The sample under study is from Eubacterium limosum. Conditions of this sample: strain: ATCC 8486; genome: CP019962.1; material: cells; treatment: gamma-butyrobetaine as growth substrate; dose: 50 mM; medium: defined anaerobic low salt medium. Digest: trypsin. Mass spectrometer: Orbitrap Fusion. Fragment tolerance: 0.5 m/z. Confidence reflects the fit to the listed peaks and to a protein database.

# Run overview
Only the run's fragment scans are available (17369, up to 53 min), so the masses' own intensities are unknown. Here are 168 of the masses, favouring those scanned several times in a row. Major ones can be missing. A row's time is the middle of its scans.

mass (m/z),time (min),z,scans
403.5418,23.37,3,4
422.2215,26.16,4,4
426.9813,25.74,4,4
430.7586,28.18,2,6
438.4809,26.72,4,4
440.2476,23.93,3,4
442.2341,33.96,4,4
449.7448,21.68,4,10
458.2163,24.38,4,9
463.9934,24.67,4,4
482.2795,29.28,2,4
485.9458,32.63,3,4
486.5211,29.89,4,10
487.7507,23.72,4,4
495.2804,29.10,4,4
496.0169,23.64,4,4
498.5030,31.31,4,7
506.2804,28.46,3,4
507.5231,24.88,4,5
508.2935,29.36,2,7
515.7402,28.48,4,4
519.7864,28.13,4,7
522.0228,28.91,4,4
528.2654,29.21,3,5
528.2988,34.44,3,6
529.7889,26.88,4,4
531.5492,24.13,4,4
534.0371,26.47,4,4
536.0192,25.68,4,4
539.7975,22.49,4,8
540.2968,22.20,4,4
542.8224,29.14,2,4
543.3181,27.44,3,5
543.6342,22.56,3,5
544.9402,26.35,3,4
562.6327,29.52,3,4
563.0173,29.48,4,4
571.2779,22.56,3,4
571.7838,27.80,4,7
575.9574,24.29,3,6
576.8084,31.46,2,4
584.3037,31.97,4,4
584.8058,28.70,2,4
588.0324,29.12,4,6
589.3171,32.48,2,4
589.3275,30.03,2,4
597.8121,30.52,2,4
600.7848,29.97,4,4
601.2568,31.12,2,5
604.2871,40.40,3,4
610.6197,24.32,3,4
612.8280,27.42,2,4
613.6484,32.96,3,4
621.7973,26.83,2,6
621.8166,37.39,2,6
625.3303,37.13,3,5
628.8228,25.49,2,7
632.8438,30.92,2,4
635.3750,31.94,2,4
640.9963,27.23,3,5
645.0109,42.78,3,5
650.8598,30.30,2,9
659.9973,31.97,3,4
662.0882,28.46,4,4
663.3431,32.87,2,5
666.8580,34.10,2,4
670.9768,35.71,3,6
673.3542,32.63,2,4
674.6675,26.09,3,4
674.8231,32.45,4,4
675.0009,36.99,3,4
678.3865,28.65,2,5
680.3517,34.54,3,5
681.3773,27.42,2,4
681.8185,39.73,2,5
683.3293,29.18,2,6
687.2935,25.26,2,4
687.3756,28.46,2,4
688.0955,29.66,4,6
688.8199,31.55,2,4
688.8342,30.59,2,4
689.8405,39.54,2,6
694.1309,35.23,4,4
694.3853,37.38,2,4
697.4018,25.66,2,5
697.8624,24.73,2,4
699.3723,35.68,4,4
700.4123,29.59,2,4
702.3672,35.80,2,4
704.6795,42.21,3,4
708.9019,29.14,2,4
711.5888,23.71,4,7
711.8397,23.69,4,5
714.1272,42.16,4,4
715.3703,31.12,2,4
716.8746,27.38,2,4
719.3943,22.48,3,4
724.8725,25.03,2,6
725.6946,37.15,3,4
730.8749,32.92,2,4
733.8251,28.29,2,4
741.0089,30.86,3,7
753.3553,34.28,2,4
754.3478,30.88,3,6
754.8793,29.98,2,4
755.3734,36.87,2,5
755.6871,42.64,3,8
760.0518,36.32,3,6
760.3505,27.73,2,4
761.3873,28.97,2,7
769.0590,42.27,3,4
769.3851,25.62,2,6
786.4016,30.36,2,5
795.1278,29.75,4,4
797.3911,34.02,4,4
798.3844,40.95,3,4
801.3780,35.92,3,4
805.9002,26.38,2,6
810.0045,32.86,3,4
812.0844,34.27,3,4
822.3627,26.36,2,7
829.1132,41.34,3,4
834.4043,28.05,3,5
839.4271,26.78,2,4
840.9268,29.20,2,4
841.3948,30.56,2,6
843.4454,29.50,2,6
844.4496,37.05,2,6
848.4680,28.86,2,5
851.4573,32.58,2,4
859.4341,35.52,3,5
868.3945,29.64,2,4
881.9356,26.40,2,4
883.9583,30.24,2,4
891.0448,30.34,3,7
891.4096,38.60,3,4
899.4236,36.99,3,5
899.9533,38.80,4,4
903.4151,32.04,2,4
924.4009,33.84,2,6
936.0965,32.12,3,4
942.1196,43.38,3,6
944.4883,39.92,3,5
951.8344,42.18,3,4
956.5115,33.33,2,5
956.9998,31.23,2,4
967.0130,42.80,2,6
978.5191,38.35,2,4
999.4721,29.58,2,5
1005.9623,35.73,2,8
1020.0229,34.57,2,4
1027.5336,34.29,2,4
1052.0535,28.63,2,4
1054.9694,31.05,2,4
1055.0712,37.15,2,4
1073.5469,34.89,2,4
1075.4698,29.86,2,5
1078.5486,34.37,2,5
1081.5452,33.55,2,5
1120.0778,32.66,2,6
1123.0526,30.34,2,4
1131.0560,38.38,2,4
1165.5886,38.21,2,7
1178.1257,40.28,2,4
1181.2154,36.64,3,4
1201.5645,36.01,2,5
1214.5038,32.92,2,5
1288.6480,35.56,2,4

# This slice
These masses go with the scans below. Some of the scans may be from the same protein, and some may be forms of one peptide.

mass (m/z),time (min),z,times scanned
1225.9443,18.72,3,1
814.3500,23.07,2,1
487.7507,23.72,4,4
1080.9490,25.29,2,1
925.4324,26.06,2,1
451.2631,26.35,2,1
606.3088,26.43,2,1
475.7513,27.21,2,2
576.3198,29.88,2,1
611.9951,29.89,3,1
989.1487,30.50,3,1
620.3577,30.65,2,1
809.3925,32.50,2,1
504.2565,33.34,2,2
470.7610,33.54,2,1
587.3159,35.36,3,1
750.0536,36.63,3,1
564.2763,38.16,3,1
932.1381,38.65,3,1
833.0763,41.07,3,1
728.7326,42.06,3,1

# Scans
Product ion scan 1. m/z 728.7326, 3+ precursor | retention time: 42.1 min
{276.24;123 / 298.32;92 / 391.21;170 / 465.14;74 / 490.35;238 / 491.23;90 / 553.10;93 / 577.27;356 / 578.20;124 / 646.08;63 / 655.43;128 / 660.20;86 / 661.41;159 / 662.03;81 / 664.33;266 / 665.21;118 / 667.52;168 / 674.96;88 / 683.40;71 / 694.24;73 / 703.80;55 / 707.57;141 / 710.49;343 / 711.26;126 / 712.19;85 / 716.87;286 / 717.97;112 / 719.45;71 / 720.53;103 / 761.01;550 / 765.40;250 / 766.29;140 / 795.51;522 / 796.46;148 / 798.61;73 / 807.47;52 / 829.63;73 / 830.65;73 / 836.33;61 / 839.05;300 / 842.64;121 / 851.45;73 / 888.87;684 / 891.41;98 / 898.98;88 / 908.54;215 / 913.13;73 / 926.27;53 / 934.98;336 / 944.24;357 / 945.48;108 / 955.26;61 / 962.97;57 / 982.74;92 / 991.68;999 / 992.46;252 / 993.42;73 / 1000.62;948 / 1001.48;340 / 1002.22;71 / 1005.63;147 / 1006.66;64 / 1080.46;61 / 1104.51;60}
Peptide candidates:
#1 AILADAPILILDEATSSVDTR (highly likely)
Marked peaks: 991.68 is b10, 1000.62 is y19(2+), 761.01 is b15(2+), 795.51 is b16-18(2+), 944.24 is y18(2+), 577.27 is y5, 710.49 is y13(2+) or b14(2+), 839.05 is b17-18(2+), 664.33 is y6, 765.40 is y7, 490.35 is y4, 908.54 is y17(2+), 391.21 is y3, 1005.63 is b20(2+), 766.29 is y7 iso1, 578.20 is y5 iso1, 276.24 is y2, 665.21 is y6 iso1, 553.10 is b11(2+), 298.32 is b3, 491.23 is y4 iso1, 674.96 is b13(2+), 851.45 is y16(2+), 955.26 is b19(2+), 836.33 is y8, 1080.46 is y10

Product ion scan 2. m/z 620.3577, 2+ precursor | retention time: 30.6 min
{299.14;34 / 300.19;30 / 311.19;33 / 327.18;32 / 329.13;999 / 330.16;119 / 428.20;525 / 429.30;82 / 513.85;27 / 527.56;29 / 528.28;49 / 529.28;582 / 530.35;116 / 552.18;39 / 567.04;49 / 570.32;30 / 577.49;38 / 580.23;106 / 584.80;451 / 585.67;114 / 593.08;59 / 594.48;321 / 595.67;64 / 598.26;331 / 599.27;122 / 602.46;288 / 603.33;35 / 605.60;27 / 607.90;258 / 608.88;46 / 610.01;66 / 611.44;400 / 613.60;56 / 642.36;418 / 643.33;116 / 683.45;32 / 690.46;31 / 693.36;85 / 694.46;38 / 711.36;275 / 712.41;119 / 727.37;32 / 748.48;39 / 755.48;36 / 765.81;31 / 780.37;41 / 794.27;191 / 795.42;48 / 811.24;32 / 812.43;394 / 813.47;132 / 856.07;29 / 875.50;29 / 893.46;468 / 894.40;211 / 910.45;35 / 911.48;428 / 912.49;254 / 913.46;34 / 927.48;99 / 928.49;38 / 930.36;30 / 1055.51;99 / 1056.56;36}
Peptide candidates:
#1 ALGADGLLTVPGR (almost certain)
Marked peaks: 329.13 is y3, 529.28 is y5, 428.20 is y4 or b5, 893.46 is b10-18, 584.80 is y12(2+), 911.48 is b10, 642.36 is y6, 611.44 is precursor-18(2+), 812.43 is y8, 598.26 is b7, 711.36 is b8, 912.49 is b10 iso1, 894.40 is b10-18 iso1, 813.47 is y8 iso1, 599.27 is b7 iso1, 712.41 is b8 iso1, 643.33 is y6 iso1, 530.35 is y5 iso1, 580.23 is b7-18, 927.48 is y9, 1055.51 is y11, 693.36 is b8-18, 528.28 is y11(2+), 928.49 is y9 iso1, 694.46 is b8-18 iso1, 755.48 is y7, 1056.56 is y11 iso1, 910.45 is y9-17, 311.19 is y3-18, 570.32 is a7

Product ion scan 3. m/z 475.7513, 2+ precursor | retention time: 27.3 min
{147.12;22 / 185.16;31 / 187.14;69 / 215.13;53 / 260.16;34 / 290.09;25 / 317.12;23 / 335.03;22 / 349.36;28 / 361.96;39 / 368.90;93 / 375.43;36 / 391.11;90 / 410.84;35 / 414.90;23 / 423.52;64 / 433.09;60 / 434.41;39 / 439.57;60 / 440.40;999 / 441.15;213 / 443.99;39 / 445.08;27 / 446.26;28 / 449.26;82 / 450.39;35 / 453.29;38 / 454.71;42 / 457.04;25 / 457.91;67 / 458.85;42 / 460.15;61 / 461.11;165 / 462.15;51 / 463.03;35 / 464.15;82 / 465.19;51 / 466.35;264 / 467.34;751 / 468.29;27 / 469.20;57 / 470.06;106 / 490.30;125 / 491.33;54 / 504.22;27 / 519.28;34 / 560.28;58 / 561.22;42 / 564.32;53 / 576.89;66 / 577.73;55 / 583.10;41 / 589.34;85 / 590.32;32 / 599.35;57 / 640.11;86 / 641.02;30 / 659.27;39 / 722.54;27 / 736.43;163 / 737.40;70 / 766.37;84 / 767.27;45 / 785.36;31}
Peptide candidates:
#1 DVFVVTDR (almost certain)
Marked peaks: 461.11 is b4, 736.43 is y6, 490.30 is y4, 368.90 is y6(2+), 391.11 is y3, 589.34 is y5, 737.40 is y6 iso1, 187.14 is a2, 560.28 is b5, 491.33 is y4 iso1, 215.13 is b2, 462.15 is b4 iso1, 590.32 is y5 iso1, 290.09 is y2

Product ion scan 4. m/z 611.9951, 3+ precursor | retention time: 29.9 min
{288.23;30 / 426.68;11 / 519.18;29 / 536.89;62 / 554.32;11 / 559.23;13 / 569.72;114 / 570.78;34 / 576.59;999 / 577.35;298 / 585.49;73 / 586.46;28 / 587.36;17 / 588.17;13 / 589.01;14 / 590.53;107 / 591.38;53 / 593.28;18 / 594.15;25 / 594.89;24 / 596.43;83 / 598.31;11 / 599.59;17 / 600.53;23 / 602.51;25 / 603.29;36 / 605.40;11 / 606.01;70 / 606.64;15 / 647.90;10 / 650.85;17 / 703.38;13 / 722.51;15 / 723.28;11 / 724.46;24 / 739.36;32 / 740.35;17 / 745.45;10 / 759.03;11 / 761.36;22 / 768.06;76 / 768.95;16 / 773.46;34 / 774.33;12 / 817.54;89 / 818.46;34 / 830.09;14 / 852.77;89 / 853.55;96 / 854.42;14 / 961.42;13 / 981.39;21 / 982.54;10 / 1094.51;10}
Peptide candidates: unknown

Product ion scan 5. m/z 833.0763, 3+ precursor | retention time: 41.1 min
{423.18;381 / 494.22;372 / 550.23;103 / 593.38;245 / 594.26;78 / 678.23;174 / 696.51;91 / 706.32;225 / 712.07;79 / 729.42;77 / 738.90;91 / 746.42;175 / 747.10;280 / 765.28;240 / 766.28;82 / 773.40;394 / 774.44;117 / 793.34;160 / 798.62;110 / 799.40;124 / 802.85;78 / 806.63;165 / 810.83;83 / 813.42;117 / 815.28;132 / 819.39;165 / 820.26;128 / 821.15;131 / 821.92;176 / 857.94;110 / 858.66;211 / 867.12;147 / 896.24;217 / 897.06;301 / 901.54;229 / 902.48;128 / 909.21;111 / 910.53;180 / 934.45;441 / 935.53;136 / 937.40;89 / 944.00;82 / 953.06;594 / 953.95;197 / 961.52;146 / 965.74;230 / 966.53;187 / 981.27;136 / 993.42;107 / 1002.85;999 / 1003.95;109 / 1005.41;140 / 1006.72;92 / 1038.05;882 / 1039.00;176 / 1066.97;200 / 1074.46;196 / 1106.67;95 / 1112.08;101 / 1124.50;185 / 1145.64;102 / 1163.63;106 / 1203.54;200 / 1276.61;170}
Peptide candidates:
#1 YGDDVQSPVIEMGTADIIVAFEK (almost certain)
Marked peaks: 1002.85 is b19(2+), 1038.05 is b20(2+), 953.06 is b18(2+), 934.45 is y8, 773.40 is b15-18(2+), 423.18 is y3, 494.22 is y4, 593.38 is y5 or b11-18(2+), 765.28 is b7, 706.32 is y6, 1203.54 is b11, 1074.46 is b10, 910.53 is y17(2+), 678.23 is b6, 819.39 is y7, 867.12 is y16(2+), 961.52 is b9, 1005.41 is y9, 935.53 is y8 iso1, 993.42 is b19-18(2+), 1163.63 is y11, 550.23 is b5, 1106.67 is y10, 696.51 is b13(2+), 766.28 is b7 iso1, 944.00 is b18-18(2+)

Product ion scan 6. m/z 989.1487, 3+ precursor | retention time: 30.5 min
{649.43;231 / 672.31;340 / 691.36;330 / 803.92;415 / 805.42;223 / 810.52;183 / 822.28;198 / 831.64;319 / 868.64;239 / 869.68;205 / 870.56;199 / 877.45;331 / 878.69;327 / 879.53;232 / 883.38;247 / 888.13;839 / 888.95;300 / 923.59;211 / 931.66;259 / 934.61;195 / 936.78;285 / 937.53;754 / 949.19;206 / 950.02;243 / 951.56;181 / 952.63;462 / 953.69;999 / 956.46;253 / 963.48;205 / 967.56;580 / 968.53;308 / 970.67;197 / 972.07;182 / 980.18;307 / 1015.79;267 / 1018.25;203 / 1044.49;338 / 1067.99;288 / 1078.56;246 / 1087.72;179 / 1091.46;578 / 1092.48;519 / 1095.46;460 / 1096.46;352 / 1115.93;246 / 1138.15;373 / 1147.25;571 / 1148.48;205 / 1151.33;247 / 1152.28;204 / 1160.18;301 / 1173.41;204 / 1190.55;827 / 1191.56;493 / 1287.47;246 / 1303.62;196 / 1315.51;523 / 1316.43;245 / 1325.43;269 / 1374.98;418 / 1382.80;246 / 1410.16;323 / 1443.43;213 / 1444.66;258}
Peptide candidates:
#1 VADHIIDLGPEGGDGGGTIVC[Carbamidomethyl]TGTPEEVAK picked at isotope +1 (highly likely)
Marked peaks: 888.13 is b19(2+), 1190.55 is y11, 937.53 is b20(2+), 967.56 is y20(2+), 1091.46 is y10, 1147.25 is b24(2+), 1191.56 is y11 iso1, 672.31 is y6, 1044.49 is y22(2+), 877.45 is b8, 1410.16 is b29(2+), 831.64 is b18(2+), 1067.99 is b22(2+), 1015.79 is y21(2+), 931.66 is y9, 1444.66 is y14-17, 649.43 is b6, 1303.62 is y12, 934.61 is b9, 1087.72 is b23-18(2+)

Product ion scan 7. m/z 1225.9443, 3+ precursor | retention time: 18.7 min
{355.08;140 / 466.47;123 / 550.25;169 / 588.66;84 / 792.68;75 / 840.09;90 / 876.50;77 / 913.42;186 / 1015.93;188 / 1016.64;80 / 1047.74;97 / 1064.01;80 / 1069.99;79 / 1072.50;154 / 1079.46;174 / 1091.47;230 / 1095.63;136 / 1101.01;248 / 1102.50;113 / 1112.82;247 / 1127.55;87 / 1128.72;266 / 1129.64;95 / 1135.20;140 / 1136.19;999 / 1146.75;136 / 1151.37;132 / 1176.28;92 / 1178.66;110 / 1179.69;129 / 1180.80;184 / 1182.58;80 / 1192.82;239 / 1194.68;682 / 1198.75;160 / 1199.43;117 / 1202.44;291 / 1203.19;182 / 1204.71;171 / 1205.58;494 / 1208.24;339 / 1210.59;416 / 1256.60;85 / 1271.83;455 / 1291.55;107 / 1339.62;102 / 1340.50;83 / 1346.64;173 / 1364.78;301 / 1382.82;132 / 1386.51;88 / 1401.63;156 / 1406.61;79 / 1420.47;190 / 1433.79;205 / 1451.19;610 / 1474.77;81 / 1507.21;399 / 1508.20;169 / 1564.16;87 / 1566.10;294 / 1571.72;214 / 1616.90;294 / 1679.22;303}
Peptide candidates: no confident match

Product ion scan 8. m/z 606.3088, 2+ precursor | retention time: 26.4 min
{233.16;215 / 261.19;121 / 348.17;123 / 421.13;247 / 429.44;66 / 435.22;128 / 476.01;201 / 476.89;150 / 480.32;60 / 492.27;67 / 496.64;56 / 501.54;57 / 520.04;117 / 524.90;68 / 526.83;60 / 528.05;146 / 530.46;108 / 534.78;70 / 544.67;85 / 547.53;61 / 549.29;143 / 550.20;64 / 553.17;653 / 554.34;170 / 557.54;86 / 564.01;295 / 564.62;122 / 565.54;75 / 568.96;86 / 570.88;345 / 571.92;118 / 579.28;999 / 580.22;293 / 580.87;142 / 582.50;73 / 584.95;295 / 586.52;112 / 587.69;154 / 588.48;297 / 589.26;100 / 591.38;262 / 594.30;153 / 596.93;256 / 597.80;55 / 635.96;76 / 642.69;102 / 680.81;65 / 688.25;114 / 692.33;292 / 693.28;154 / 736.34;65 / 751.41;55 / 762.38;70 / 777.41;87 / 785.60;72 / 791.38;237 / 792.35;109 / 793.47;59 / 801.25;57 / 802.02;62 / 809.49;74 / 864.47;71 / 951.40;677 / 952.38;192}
Peptide candidates:
#1 FIC[Carbamidomethyl]VTGVSGSGK (almost certain)
Marked peaks: 951.40 is y10, 692.33 is y8, 591.38 is y7, 421.13 is b3, 791.38 is y9, 233.16 is a2, 952.38 is y10 iso1, 693.28 is y8 iso1, 435.22 is y5, 348.17 is y4, 261.19 is b2, 792.35 is y9 iso1, 777.41 is b7, 864.47 is b8, 492.27 is a4

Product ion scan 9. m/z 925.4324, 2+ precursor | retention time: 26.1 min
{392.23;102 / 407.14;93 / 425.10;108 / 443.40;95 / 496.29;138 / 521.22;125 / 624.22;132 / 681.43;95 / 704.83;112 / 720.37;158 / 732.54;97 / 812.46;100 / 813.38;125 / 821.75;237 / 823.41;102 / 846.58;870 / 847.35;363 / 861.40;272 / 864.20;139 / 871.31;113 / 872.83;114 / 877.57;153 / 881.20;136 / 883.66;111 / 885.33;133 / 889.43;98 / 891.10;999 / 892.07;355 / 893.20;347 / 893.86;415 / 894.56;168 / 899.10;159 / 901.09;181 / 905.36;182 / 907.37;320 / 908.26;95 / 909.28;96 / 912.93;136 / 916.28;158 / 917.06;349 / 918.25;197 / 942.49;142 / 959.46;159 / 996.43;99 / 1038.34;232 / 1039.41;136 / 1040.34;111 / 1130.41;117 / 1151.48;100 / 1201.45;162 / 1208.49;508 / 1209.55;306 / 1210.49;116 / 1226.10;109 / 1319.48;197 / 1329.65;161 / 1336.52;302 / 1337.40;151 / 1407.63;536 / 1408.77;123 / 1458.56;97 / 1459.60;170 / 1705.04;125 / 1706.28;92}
Peptide candidates:
#1 SAGGGIAQGLM[Oxidation]GNAQEMNK (almost certain)
Marked peaks: 891.10 is y8, 846.58 is y17(2+), 1407.63 is y13, 1208.49 is y11, 892.07 is y8 iso1, 1209.55 is y11 iso1, 1336.52 is y12, 1038.34 is y9, 1319.48 is y12-17, 1201.45 is b14, 1329.65 is b15, 959.46 is b11, 916.28 is precursor-18(2+), 720.37 is y6, 1337.40 is y12 iso1, 942.49 is b11-17, 496.29 is b7-18, 1039.41 is y9 iso1, 624.22 is b8-18, 521.22 is y4, 1408.77 is y13 iso1, 1130.41 is b13, 425.10 is b6-18, 392.23 is y3, 1151.48 is y10, 812.46 is b10, 1458.56 is b16, 443.40 is b6

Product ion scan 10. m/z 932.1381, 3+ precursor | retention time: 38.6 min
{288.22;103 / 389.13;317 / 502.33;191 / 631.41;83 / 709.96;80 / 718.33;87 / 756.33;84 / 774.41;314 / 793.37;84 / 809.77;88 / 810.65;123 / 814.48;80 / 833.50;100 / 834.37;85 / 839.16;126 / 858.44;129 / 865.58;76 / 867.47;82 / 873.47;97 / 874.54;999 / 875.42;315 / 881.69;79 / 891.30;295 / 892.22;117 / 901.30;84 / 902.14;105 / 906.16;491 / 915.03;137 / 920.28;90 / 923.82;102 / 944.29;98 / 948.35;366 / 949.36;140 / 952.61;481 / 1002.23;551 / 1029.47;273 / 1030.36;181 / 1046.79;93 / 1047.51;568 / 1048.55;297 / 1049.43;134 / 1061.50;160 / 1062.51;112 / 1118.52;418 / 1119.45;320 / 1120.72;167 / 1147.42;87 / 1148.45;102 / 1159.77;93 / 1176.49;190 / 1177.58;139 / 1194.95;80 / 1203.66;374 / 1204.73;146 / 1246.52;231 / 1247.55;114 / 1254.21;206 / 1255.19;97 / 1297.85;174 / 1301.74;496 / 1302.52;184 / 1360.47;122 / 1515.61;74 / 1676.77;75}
Peptide candidates:
#1 SIYLDSIVGVEAETAGAGIDDSEITIR (almost certain)
Marked peaks: 874.54 is y17(2+), 1047.51 is b10, 1002.23 is y20(2+), 1301.74 is b26-18(2+), 952.61 is y19(2+), 1118.52 is y10, 1203.66 is b24(2+), 948.35 is y8, 1119.45 is y10 iso1, 389.13 is y3, 774.41 is y15(2+), 1048.55 is b10 iso1, 891.30 is b8, 1029.47 is b10-18, 1246.52 is y12, 1254.21 is b25(2+), 502.33 is y4, 1176.49 is b11, 1030.36 is b10-18 iso1, 1297.85 is y25(2+), 1061.50 is y9, 949.36 is y8 iso1, 1177.58 is b11 iso1, 915.03 is b19-18(2+) or y18-18(2+), 858.44 is b18-18(2+), 839.16 is b17(2+), 892.22 is b8 iso1, 1062.51 is y9 iso1, 288.22 is y2, 923.82 is y18(2+) or b19(2+), 873.47 is b8-18, 1159.77 is y23(2+), 809.77 is y16(2+), 718.33 is y6, 1147.42 is b23(2+), 631.41 is y5, 867.47 is b18(2+), 709.96 is y14(2+), 865.58 is y17-18(2+), 1676.77 is b17

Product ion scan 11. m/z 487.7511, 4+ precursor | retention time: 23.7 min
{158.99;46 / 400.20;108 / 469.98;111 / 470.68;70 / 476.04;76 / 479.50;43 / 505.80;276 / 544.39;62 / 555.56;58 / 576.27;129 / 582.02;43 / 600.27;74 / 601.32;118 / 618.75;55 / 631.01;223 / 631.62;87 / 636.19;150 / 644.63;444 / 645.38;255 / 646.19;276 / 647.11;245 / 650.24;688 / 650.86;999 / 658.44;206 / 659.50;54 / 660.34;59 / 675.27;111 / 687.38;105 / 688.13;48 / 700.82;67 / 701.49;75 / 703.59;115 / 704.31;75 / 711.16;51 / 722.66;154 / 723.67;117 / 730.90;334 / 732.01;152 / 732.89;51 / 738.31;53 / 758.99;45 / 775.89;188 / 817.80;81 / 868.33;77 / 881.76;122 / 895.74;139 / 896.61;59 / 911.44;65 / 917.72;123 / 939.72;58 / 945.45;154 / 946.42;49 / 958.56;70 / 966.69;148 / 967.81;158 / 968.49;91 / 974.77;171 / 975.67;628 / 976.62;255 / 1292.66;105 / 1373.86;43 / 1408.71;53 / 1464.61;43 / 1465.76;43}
Peptide candidates: not identified

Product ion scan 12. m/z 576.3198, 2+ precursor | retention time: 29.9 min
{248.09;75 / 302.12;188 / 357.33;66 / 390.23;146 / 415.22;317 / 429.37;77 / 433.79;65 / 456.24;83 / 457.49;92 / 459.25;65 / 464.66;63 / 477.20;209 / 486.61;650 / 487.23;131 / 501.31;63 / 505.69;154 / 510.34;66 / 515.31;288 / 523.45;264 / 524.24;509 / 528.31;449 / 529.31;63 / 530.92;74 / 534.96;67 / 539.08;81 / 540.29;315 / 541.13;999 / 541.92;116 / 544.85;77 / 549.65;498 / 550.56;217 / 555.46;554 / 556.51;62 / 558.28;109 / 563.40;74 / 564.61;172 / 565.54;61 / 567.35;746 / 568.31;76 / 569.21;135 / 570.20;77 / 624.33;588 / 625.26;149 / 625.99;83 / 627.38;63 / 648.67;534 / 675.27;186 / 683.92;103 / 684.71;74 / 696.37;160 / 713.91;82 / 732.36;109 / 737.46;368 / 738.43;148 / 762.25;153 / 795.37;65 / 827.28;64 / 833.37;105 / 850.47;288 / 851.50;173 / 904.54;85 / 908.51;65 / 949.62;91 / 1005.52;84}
Peptide candidates:
#1 SDVILFSAATK (almost certain)
Marked peaks: 567.35 is precursor-18(2+), 624.33 is y6, 528.31 is b5, 737.46 is y7, 415.22 is b4, 850.47 is y8, 477.20 is y5, 302.12 is b3, 675.27 is b6, 851.50 is y8 iso1, 762.25 is b7, 625.26 is y6 iso1, 738.43 is y7 iso1, 390.23 is y4, 833.37 is b8, 949.62 is y9, 904.54 is b9, 1005.52 is b10, 248.09 is y2, 510.34 is b5-18, 459.25 is y5-18, 529.31 is b5 iso1

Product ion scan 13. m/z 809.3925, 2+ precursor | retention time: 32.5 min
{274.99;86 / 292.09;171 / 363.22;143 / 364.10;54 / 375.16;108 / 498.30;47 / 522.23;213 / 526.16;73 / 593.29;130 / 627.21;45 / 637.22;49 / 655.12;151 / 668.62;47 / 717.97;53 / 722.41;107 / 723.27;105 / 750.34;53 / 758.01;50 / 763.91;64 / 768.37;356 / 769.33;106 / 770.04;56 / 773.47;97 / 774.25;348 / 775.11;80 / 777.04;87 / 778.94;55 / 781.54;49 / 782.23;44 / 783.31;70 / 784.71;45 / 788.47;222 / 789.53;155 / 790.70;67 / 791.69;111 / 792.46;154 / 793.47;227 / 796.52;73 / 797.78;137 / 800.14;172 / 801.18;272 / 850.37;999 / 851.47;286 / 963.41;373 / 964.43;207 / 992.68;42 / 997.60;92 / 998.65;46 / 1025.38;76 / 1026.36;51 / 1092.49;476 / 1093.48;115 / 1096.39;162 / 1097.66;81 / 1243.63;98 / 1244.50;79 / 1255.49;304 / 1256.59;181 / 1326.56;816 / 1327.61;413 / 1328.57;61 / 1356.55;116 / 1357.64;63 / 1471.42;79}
Peptide candidates:
#1 YQAYEIGAEAFIDK (almost certain)
Marked peaks: 850.37 is y8, 1326.56 is y12, 1092.49 is y10, 1327.61 is y12 iso1, 963.41 is y9, 768.37 is b6, 1255.49 is y11, 851.47 is y8 iso1, 793.47 is y7, 522.23 is y4, 964.43 is y9 iso1, 1256.59 is y11 iso1, 800.14 is precursor-18(2+), 292.09 is b2, 1096.39 is b10, 655.12 is b5, 363.22 is b3, 593.29 is y5, 1356.55 is b12, 1093.48 is y10 iso1, 375.16 is y3, 722.41 is y6, 769.33 is b6 iso1, 1243.63 is b11, 274.99 is b2-17, 1244.50 is b11 iso1, 1025.38 is b9, 526.16 is b4, 1357.64 is b12 iso1, 750.34 is b6-18, 1026.36 is b9 iso1, 637.22 is b5-18, 498.30 is a4, 627.21 is a5

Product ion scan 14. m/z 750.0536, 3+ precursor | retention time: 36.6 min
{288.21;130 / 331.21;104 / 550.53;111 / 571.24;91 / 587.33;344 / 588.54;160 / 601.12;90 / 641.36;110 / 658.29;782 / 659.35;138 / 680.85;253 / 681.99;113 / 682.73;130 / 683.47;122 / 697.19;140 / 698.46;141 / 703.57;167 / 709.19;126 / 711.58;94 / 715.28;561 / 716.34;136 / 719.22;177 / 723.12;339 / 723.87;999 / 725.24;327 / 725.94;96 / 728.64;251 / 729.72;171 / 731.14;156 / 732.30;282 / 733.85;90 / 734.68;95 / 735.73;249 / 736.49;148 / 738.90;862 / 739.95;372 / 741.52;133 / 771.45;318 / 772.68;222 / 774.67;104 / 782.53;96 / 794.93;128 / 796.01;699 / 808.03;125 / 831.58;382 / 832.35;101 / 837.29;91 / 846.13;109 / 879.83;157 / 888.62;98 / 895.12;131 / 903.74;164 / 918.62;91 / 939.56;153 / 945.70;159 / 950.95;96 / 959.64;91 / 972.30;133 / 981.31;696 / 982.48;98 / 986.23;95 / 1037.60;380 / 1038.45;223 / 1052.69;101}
Peptide candidates:
#1 LDDVDYADKLTDILANNAIR (almost certain)
Marked peaks: 658.29 is y6, 796.01 is b14(2+), 981.31 is b18(2+), 831.58 is b15(2+), 1037.60 is b19(2+), 587.33 is y5, 771.45 is y7, 903.74 is y16(2+), 945.70 is b17(2+), 659.35 is y6 iso1, 682.73 is b12(2+), 288.21 is y2, 641.36 is y6-17, 846.13 is y15(2+), 888.62 is b16(2+)

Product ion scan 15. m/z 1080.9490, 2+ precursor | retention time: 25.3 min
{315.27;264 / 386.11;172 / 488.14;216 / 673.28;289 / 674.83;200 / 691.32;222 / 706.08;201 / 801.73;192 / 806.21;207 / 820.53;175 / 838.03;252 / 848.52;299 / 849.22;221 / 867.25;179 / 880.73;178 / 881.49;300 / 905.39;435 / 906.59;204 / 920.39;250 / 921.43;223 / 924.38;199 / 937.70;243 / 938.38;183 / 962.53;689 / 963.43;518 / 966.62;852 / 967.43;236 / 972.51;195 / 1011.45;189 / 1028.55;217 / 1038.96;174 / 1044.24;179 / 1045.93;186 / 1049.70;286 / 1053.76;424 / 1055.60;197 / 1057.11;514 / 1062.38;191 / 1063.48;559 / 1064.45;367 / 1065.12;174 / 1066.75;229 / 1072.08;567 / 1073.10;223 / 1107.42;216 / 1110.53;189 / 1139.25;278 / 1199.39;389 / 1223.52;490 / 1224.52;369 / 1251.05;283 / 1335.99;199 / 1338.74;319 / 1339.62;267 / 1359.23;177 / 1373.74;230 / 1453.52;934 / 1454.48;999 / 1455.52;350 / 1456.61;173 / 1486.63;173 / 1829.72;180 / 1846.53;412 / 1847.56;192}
Peptide candidates:
#1 NDGGGSGYN[Deamidated]DNFGGGYNQAPAK (more likely than not)
#2 NDGGGSGYNDN[Deamidated]FGGGYNQAPAK (less likely)
#3 NDGGGSGYNDNFGGGYN[Deamidated]QAPAK (less likely)
Marked peaks (first sequence): 1454.48 is y14 iso1, 1453.52 is y14, 966.62 is y20(2+), 962.53 is y10, 1072.08 is precursor-18(2+), 963.43 is y10 iso1, 1223.52 is y12, 905.39 is y9, 1846.53 is b19, 1199.39 is b12, 1224.52 is y12 iso1, 1338.74 is y13, 848.52 is y8, 1339.62 is y13 iso1, 315.27 is y3, 920.39 is b10-18, 691.32 is b8-17, 488.14 is b6, 806.21 is b9-17, 906.59 is y9 iso1, 1847.56 is b19 iso1, 938.38 is b10, 1829.72 is b19-17, 880.73 is y17(2+), 386.11 is y4

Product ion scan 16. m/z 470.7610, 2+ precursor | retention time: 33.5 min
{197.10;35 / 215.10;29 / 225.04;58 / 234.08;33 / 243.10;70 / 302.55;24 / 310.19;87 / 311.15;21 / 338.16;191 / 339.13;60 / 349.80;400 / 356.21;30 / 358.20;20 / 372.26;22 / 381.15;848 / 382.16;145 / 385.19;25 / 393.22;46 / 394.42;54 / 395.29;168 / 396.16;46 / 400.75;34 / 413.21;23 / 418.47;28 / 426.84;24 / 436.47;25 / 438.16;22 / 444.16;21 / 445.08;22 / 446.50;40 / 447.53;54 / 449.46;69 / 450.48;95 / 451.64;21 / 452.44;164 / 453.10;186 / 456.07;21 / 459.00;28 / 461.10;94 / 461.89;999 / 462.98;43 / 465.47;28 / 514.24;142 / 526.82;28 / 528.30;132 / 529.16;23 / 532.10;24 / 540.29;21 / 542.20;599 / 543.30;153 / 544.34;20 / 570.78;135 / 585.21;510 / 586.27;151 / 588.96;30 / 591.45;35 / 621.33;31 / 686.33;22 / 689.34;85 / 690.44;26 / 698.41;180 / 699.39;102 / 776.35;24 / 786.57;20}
Peptide candidates:
#1 ELLGFFSK (almost certain)
Marked peaks: 461.89 is precursor-18(2+), 381.15 is y3, 542.20 is b5-18, 585.21 is y5, 349.80 is y6(2+), 338.16 is b3-18, 698.41 is y6, 395.29 is b4-18, 543.30 is b5-18 iso1, 586.27 is y5 iso1, 382.16 is y3 iso1, 528.30 is y4, 699.39 is y6 iso1, 689.34 is b6-18, 243.10 is b2, 225.04 is b2-18, 396.16 is b4-18 iso1, 234.08 is y2, 356.21 is b3, 215.10 is a2, 690.44 is b6-18 iso1, 385.19 is a4, 776.35 is b7-18, 413.21 is b4, 529.16 is y4 iso1

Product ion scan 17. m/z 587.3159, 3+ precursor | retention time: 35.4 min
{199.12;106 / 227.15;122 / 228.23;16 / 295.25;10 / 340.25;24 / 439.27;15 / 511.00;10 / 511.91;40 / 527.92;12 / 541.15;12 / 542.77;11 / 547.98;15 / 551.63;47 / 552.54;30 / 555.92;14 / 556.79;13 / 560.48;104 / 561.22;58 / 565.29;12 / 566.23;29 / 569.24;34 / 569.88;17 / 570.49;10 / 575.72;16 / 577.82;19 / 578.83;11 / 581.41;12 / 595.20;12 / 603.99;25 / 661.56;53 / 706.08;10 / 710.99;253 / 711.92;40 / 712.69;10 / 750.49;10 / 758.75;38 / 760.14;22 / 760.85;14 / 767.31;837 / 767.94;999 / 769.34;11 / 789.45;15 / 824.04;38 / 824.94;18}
Peptide candidates:
#1 LILVDDHELFSMSLK (almost certain)
Marked peaks: 767.31 is y13(2+), 710.99 is y12(2+), 227.15 is b2, 199.12 is a2, 661.56 is y11(2+), 511.91 is y13(3+), 824.04 is y14(2+), 603.99 is y10(2+), 340.25 is b3

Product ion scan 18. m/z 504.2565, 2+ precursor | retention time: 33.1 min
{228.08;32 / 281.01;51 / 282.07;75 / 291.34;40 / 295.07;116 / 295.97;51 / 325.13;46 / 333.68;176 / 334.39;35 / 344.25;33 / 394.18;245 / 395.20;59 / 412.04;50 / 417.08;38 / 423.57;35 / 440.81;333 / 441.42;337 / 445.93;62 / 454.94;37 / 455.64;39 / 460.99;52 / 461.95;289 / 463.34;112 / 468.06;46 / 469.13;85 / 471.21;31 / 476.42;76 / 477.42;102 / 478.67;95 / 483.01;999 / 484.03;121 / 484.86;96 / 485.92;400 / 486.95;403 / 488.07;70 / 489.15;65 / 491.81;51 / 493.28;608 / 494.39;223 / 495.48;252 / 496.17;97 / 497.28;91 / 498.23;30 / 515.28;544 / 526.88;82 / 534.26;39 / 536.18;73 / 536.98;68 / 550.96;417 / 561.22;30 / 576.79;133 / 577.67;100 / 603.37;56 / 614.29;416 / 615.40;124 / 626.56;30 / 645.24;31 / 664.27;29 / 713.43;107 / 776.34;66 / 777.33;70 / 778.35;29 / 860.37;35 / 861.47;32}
Peptide candidates:
#1 NSEAIVVFE (highly likely)
Marked peaks: 493.28 is y4, 515.28 is b5, 614.29 is b6, 495.48 is precursor-18(2+), 394.18 is y3, 494.39 is y4 iso1, 615.40 is b6 iso1, 295.07 is y2, 713.43 is b7, 395.20 is y3 iso1, 860.37 is b8

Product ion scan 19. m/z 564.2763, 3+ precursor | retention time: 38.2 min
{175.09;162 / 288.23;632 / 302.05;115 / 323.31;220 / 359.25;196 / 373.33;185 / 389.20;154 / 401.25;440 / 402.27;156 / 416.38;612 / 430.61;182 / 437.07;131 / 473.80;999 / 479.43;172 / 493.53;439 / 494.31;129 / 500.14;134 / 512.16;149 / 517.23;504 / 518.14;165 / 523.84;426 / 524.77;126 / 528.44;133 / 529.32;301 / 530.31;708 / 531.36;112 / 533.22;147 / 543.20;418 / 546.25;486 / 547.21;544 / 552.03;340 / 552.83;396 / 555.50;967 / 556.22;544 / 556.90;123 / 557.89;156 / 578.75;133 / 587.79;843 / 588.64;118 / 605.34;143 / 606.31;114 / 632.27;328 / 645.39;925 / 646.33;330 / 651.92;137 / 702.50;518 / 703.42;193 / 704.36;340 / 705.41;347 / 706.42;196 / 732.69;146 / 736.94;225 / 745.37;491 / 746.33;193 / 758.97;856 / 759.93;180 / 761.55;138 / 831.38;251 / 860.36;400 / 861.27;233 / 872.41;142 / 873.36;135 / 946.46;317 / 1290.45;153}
Peptide candidates:
#1 SMGLQDIDWDEIIR (almost certain)
Marked peaks: 473.80 is y7(2+), 645.39 is y5, 758.97 is b13(2+), 587.79 is y9(2+), 530.31 is y4, 288.23 is y2, 416.38 is y6(2+), 702.50 is b12(2+), 517.23 is b5, 745.37 is b7, 401.25 is y3, 523.84 is b9(2+), 860.36 is b8, 646.33 is y5 iso1, 632.27 is b6, 946.46 is y7, 831.38 is y6, 861.27 is b8 iso1, 736.94 is y12(2+), 323.31 is y5(2+), 746.33 is b7 iso1, 373.33 is b7(2+), 430.61 is b8(2+), 518.14 is b5 iso1, 175.09 is y1, 402.27 is y3 iso1, 389.20 is b4, 1290.45 is b11, 651.92 is y10(2+), 500.14 is b5-17, 578.75 is y9-18(2+), 531.36 is y4 iso1

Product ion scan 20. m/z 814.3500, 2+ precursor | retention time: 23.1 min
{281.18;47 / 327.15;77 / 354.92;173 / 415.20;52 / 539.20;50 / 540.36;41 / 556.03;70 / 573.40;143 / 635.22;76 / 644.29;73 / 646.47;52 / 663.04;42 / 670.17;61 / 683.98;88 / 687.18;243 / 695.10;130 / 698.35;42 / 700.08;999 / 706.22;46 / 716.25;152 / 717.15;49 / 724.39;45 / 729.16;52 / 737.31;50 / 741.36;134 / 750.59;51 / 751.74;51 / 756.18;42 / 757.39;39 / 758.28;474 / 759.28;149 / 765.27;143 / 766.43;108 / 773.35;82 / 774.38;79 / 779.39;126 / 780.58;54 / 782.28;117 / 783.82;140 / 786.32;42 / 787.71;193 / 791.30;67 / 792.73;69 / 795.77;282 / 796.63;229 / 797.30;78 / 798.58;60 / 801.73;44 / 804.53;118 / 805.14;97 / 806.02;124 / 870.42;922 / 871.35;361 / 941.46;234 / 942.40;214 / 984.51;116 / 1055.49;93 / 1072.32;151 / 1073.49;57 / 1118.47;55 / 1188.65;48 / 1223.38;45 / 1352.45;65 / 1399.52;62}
Peptide candidates:
#1 NDPNDMAPEAPAEEK (almost certain)
Marked peaks: 700.08 is y13(2+), 870.42 is y8, 758.28 is b7, 871.35 is y8 iso1, 687.18 is b6, 941.46 is y9, 1072.32 is y10, 759.28 is b7 iso1, 573.40 is y5, 741.36 is b7-17, 984.51 is b9, 805.14 is precursor-18(2+), 1055.49 is b10, 773.35 is y7, 327.15 is b3, 644.29 is y6, 1352.45 is b13, 670.17 is b6-17, 1073.49 is y10 iso1, 539.20 is b5-17, 1223.38 is b12

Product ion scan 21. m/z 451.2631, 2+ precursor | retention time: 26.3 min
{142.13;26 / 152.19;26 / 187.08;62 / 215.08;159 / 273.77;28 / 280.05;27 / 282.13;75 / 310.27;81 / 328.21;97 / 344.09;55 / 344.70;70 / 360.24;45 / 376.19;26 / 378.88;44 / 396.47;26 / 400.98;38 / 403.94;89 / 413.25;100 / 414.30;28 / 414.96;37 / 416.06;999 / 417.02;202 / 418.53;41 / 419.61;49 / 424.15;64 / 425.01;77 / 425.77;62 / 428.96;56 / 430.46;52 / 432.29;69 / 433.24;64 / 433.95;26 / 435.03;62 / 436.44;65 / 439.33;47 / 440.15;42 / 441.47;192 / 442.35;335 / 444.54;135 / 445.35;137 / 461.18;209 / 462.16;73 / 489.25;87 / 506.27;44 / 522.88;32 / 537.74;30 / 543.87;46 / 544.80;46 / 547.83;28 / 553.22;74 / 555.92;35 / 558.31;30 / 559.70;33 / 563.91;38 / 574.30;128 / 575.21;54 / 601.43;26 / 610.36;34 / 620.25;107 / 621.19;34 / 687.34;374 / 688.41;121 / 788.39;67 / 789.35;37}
Peptide candidates:
#1 ITLIGC[Carbamidomethyl]PK (almost certain)
Marked peaks: 687.34 is y6, 442.35 is precursor-18(2+), 461.18 is y4, 215.08 is b2, 574.30 is y5, 688.41 is y6 iso1, 413.25 is a4, 328.21 is b3, 310.27 is b3-18, 462.16 is y4 iso1, 788.39 is y7, 187.08 is a2, 575.21 is y5 iso1, 789.35 is y7 iso1

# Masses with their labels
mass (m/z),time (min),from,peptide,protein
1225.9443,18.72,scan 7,unassigned,-
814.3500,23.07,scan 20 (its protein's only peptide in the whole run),NDPNDMAPEAPAEEK,Uncharacterized protein (A0AAC9QWT1) (rests on one peptide)
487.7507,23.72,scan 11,unassigned,-
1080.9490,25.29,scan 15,NDGGGSGYN[Deamidated]DNFGGGYNQAPAK (site uncertain),ssb
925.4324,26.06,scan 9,SAGGGIAQGLM[Oxidation]GNAQEMNK,Bacterial Pleckstrin homology domain-containing protein (A0AAC9QY25)
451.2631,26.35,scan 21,ITLIGC[Carbamidomethyl]PK,Ferredoxin (A0AAC9W3W5)
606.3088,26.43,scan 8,FIC[Carbamidomethyl]VTGVSGSGK,uvrA
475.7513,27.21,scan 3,DVFVVTDR,Bacterial Pleckstrin homology domain-containing protein (A0AAC9QY25)
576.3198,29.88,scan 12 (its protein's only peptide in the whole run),SDVILFSAATK,engB (rests on one peptide)
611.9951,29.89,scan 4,unassigned,-
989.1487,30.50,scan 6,VADHIIDLGPEGGDGGGTIVC[Carbamidomethyl]TGTPEEVAK picked at isotope +1,uvrA
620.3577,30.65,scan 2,ALGADGLLTVPGR,Type 1 encapsulin shell protein (A0AAC9W2G4)
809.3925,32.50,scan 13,YQAYEIGAEAFIDK,Stage 0 sporulation protein A homolog (A0AAC9QU50)
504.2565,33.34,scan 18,NSEAIVVFE,Type 1 encapsulin shell protein (A0AAC9W2G4)
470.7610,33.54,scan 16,ELLGFFSK,uvrA
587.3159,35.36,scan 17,LILVDDHELFSMSLK,Stage 0 sporulation protein A homolog (A0AAC9QU50)
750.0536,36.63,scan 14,LDDVDYADKLTDILANNAIR,Ferredoxin (A0AAC9W3W5)
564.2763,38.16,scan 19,SMGLQDIDWDEIIR,Indolepyruvate oxidoreductase subunit beta (A0AAC9W4G2)
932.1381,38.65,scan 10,SIYLDSIVGVEAETAGAGIDDSEITIR,Bacterial Pleckstrin homology domain-containing protein (A0AAC9QY25)
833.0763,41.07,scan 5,YGDDVQSPVIEMGTADIIVAFEK,Indolepyruvate oxidoreductase subunit beta (A0AAC9W4G2)
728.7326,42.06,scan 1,AILADAPILILDEATSSVDTR,-

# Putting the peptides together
- Scans 2 and 18: 2 peptides of Type 1 encapsulin shell protein (B2M23_04905, A0AAC9W2G4). These scans cover residues 126-138 and 261-269 of its 269 residues.
- Scans 3, 9 and 10: 3 peptides of Bacterial Pleckstrin homology domain-containing protein (B2M23_00195, A0AAC9QY25). These scans cover residues 7-25, 51-58 and 77-103 of its 150 residues.
- Scans 5 and 19: 2 peptides of Indolepyruvate oxidoreductase subunit beta (B2M23_17050, A0AAC9W4G2). These scans cover residues 55-77 and 155-168 of its 191 residues.
- Scans 6, 8 and 16: 3 peptides of UvrABC system protein A (uvrA, A0A6N3D3I6). These scans cover residues 434-441, 630-641 and 891-920 of its 941 residues.
- Scans 13 and 17: 2 peptides of Stage 0 sporulation protein A homolog (B2M23_09620, A0AAC9QU50). These scans cover residues 3-17 and 90-103 of its 200 residues.
- Scans 14 and 21: 2 peptides of Ferredoxin (B2M23_12480, A0AAC9W3W5). These scans cover residues 164-191 of its 237 residues.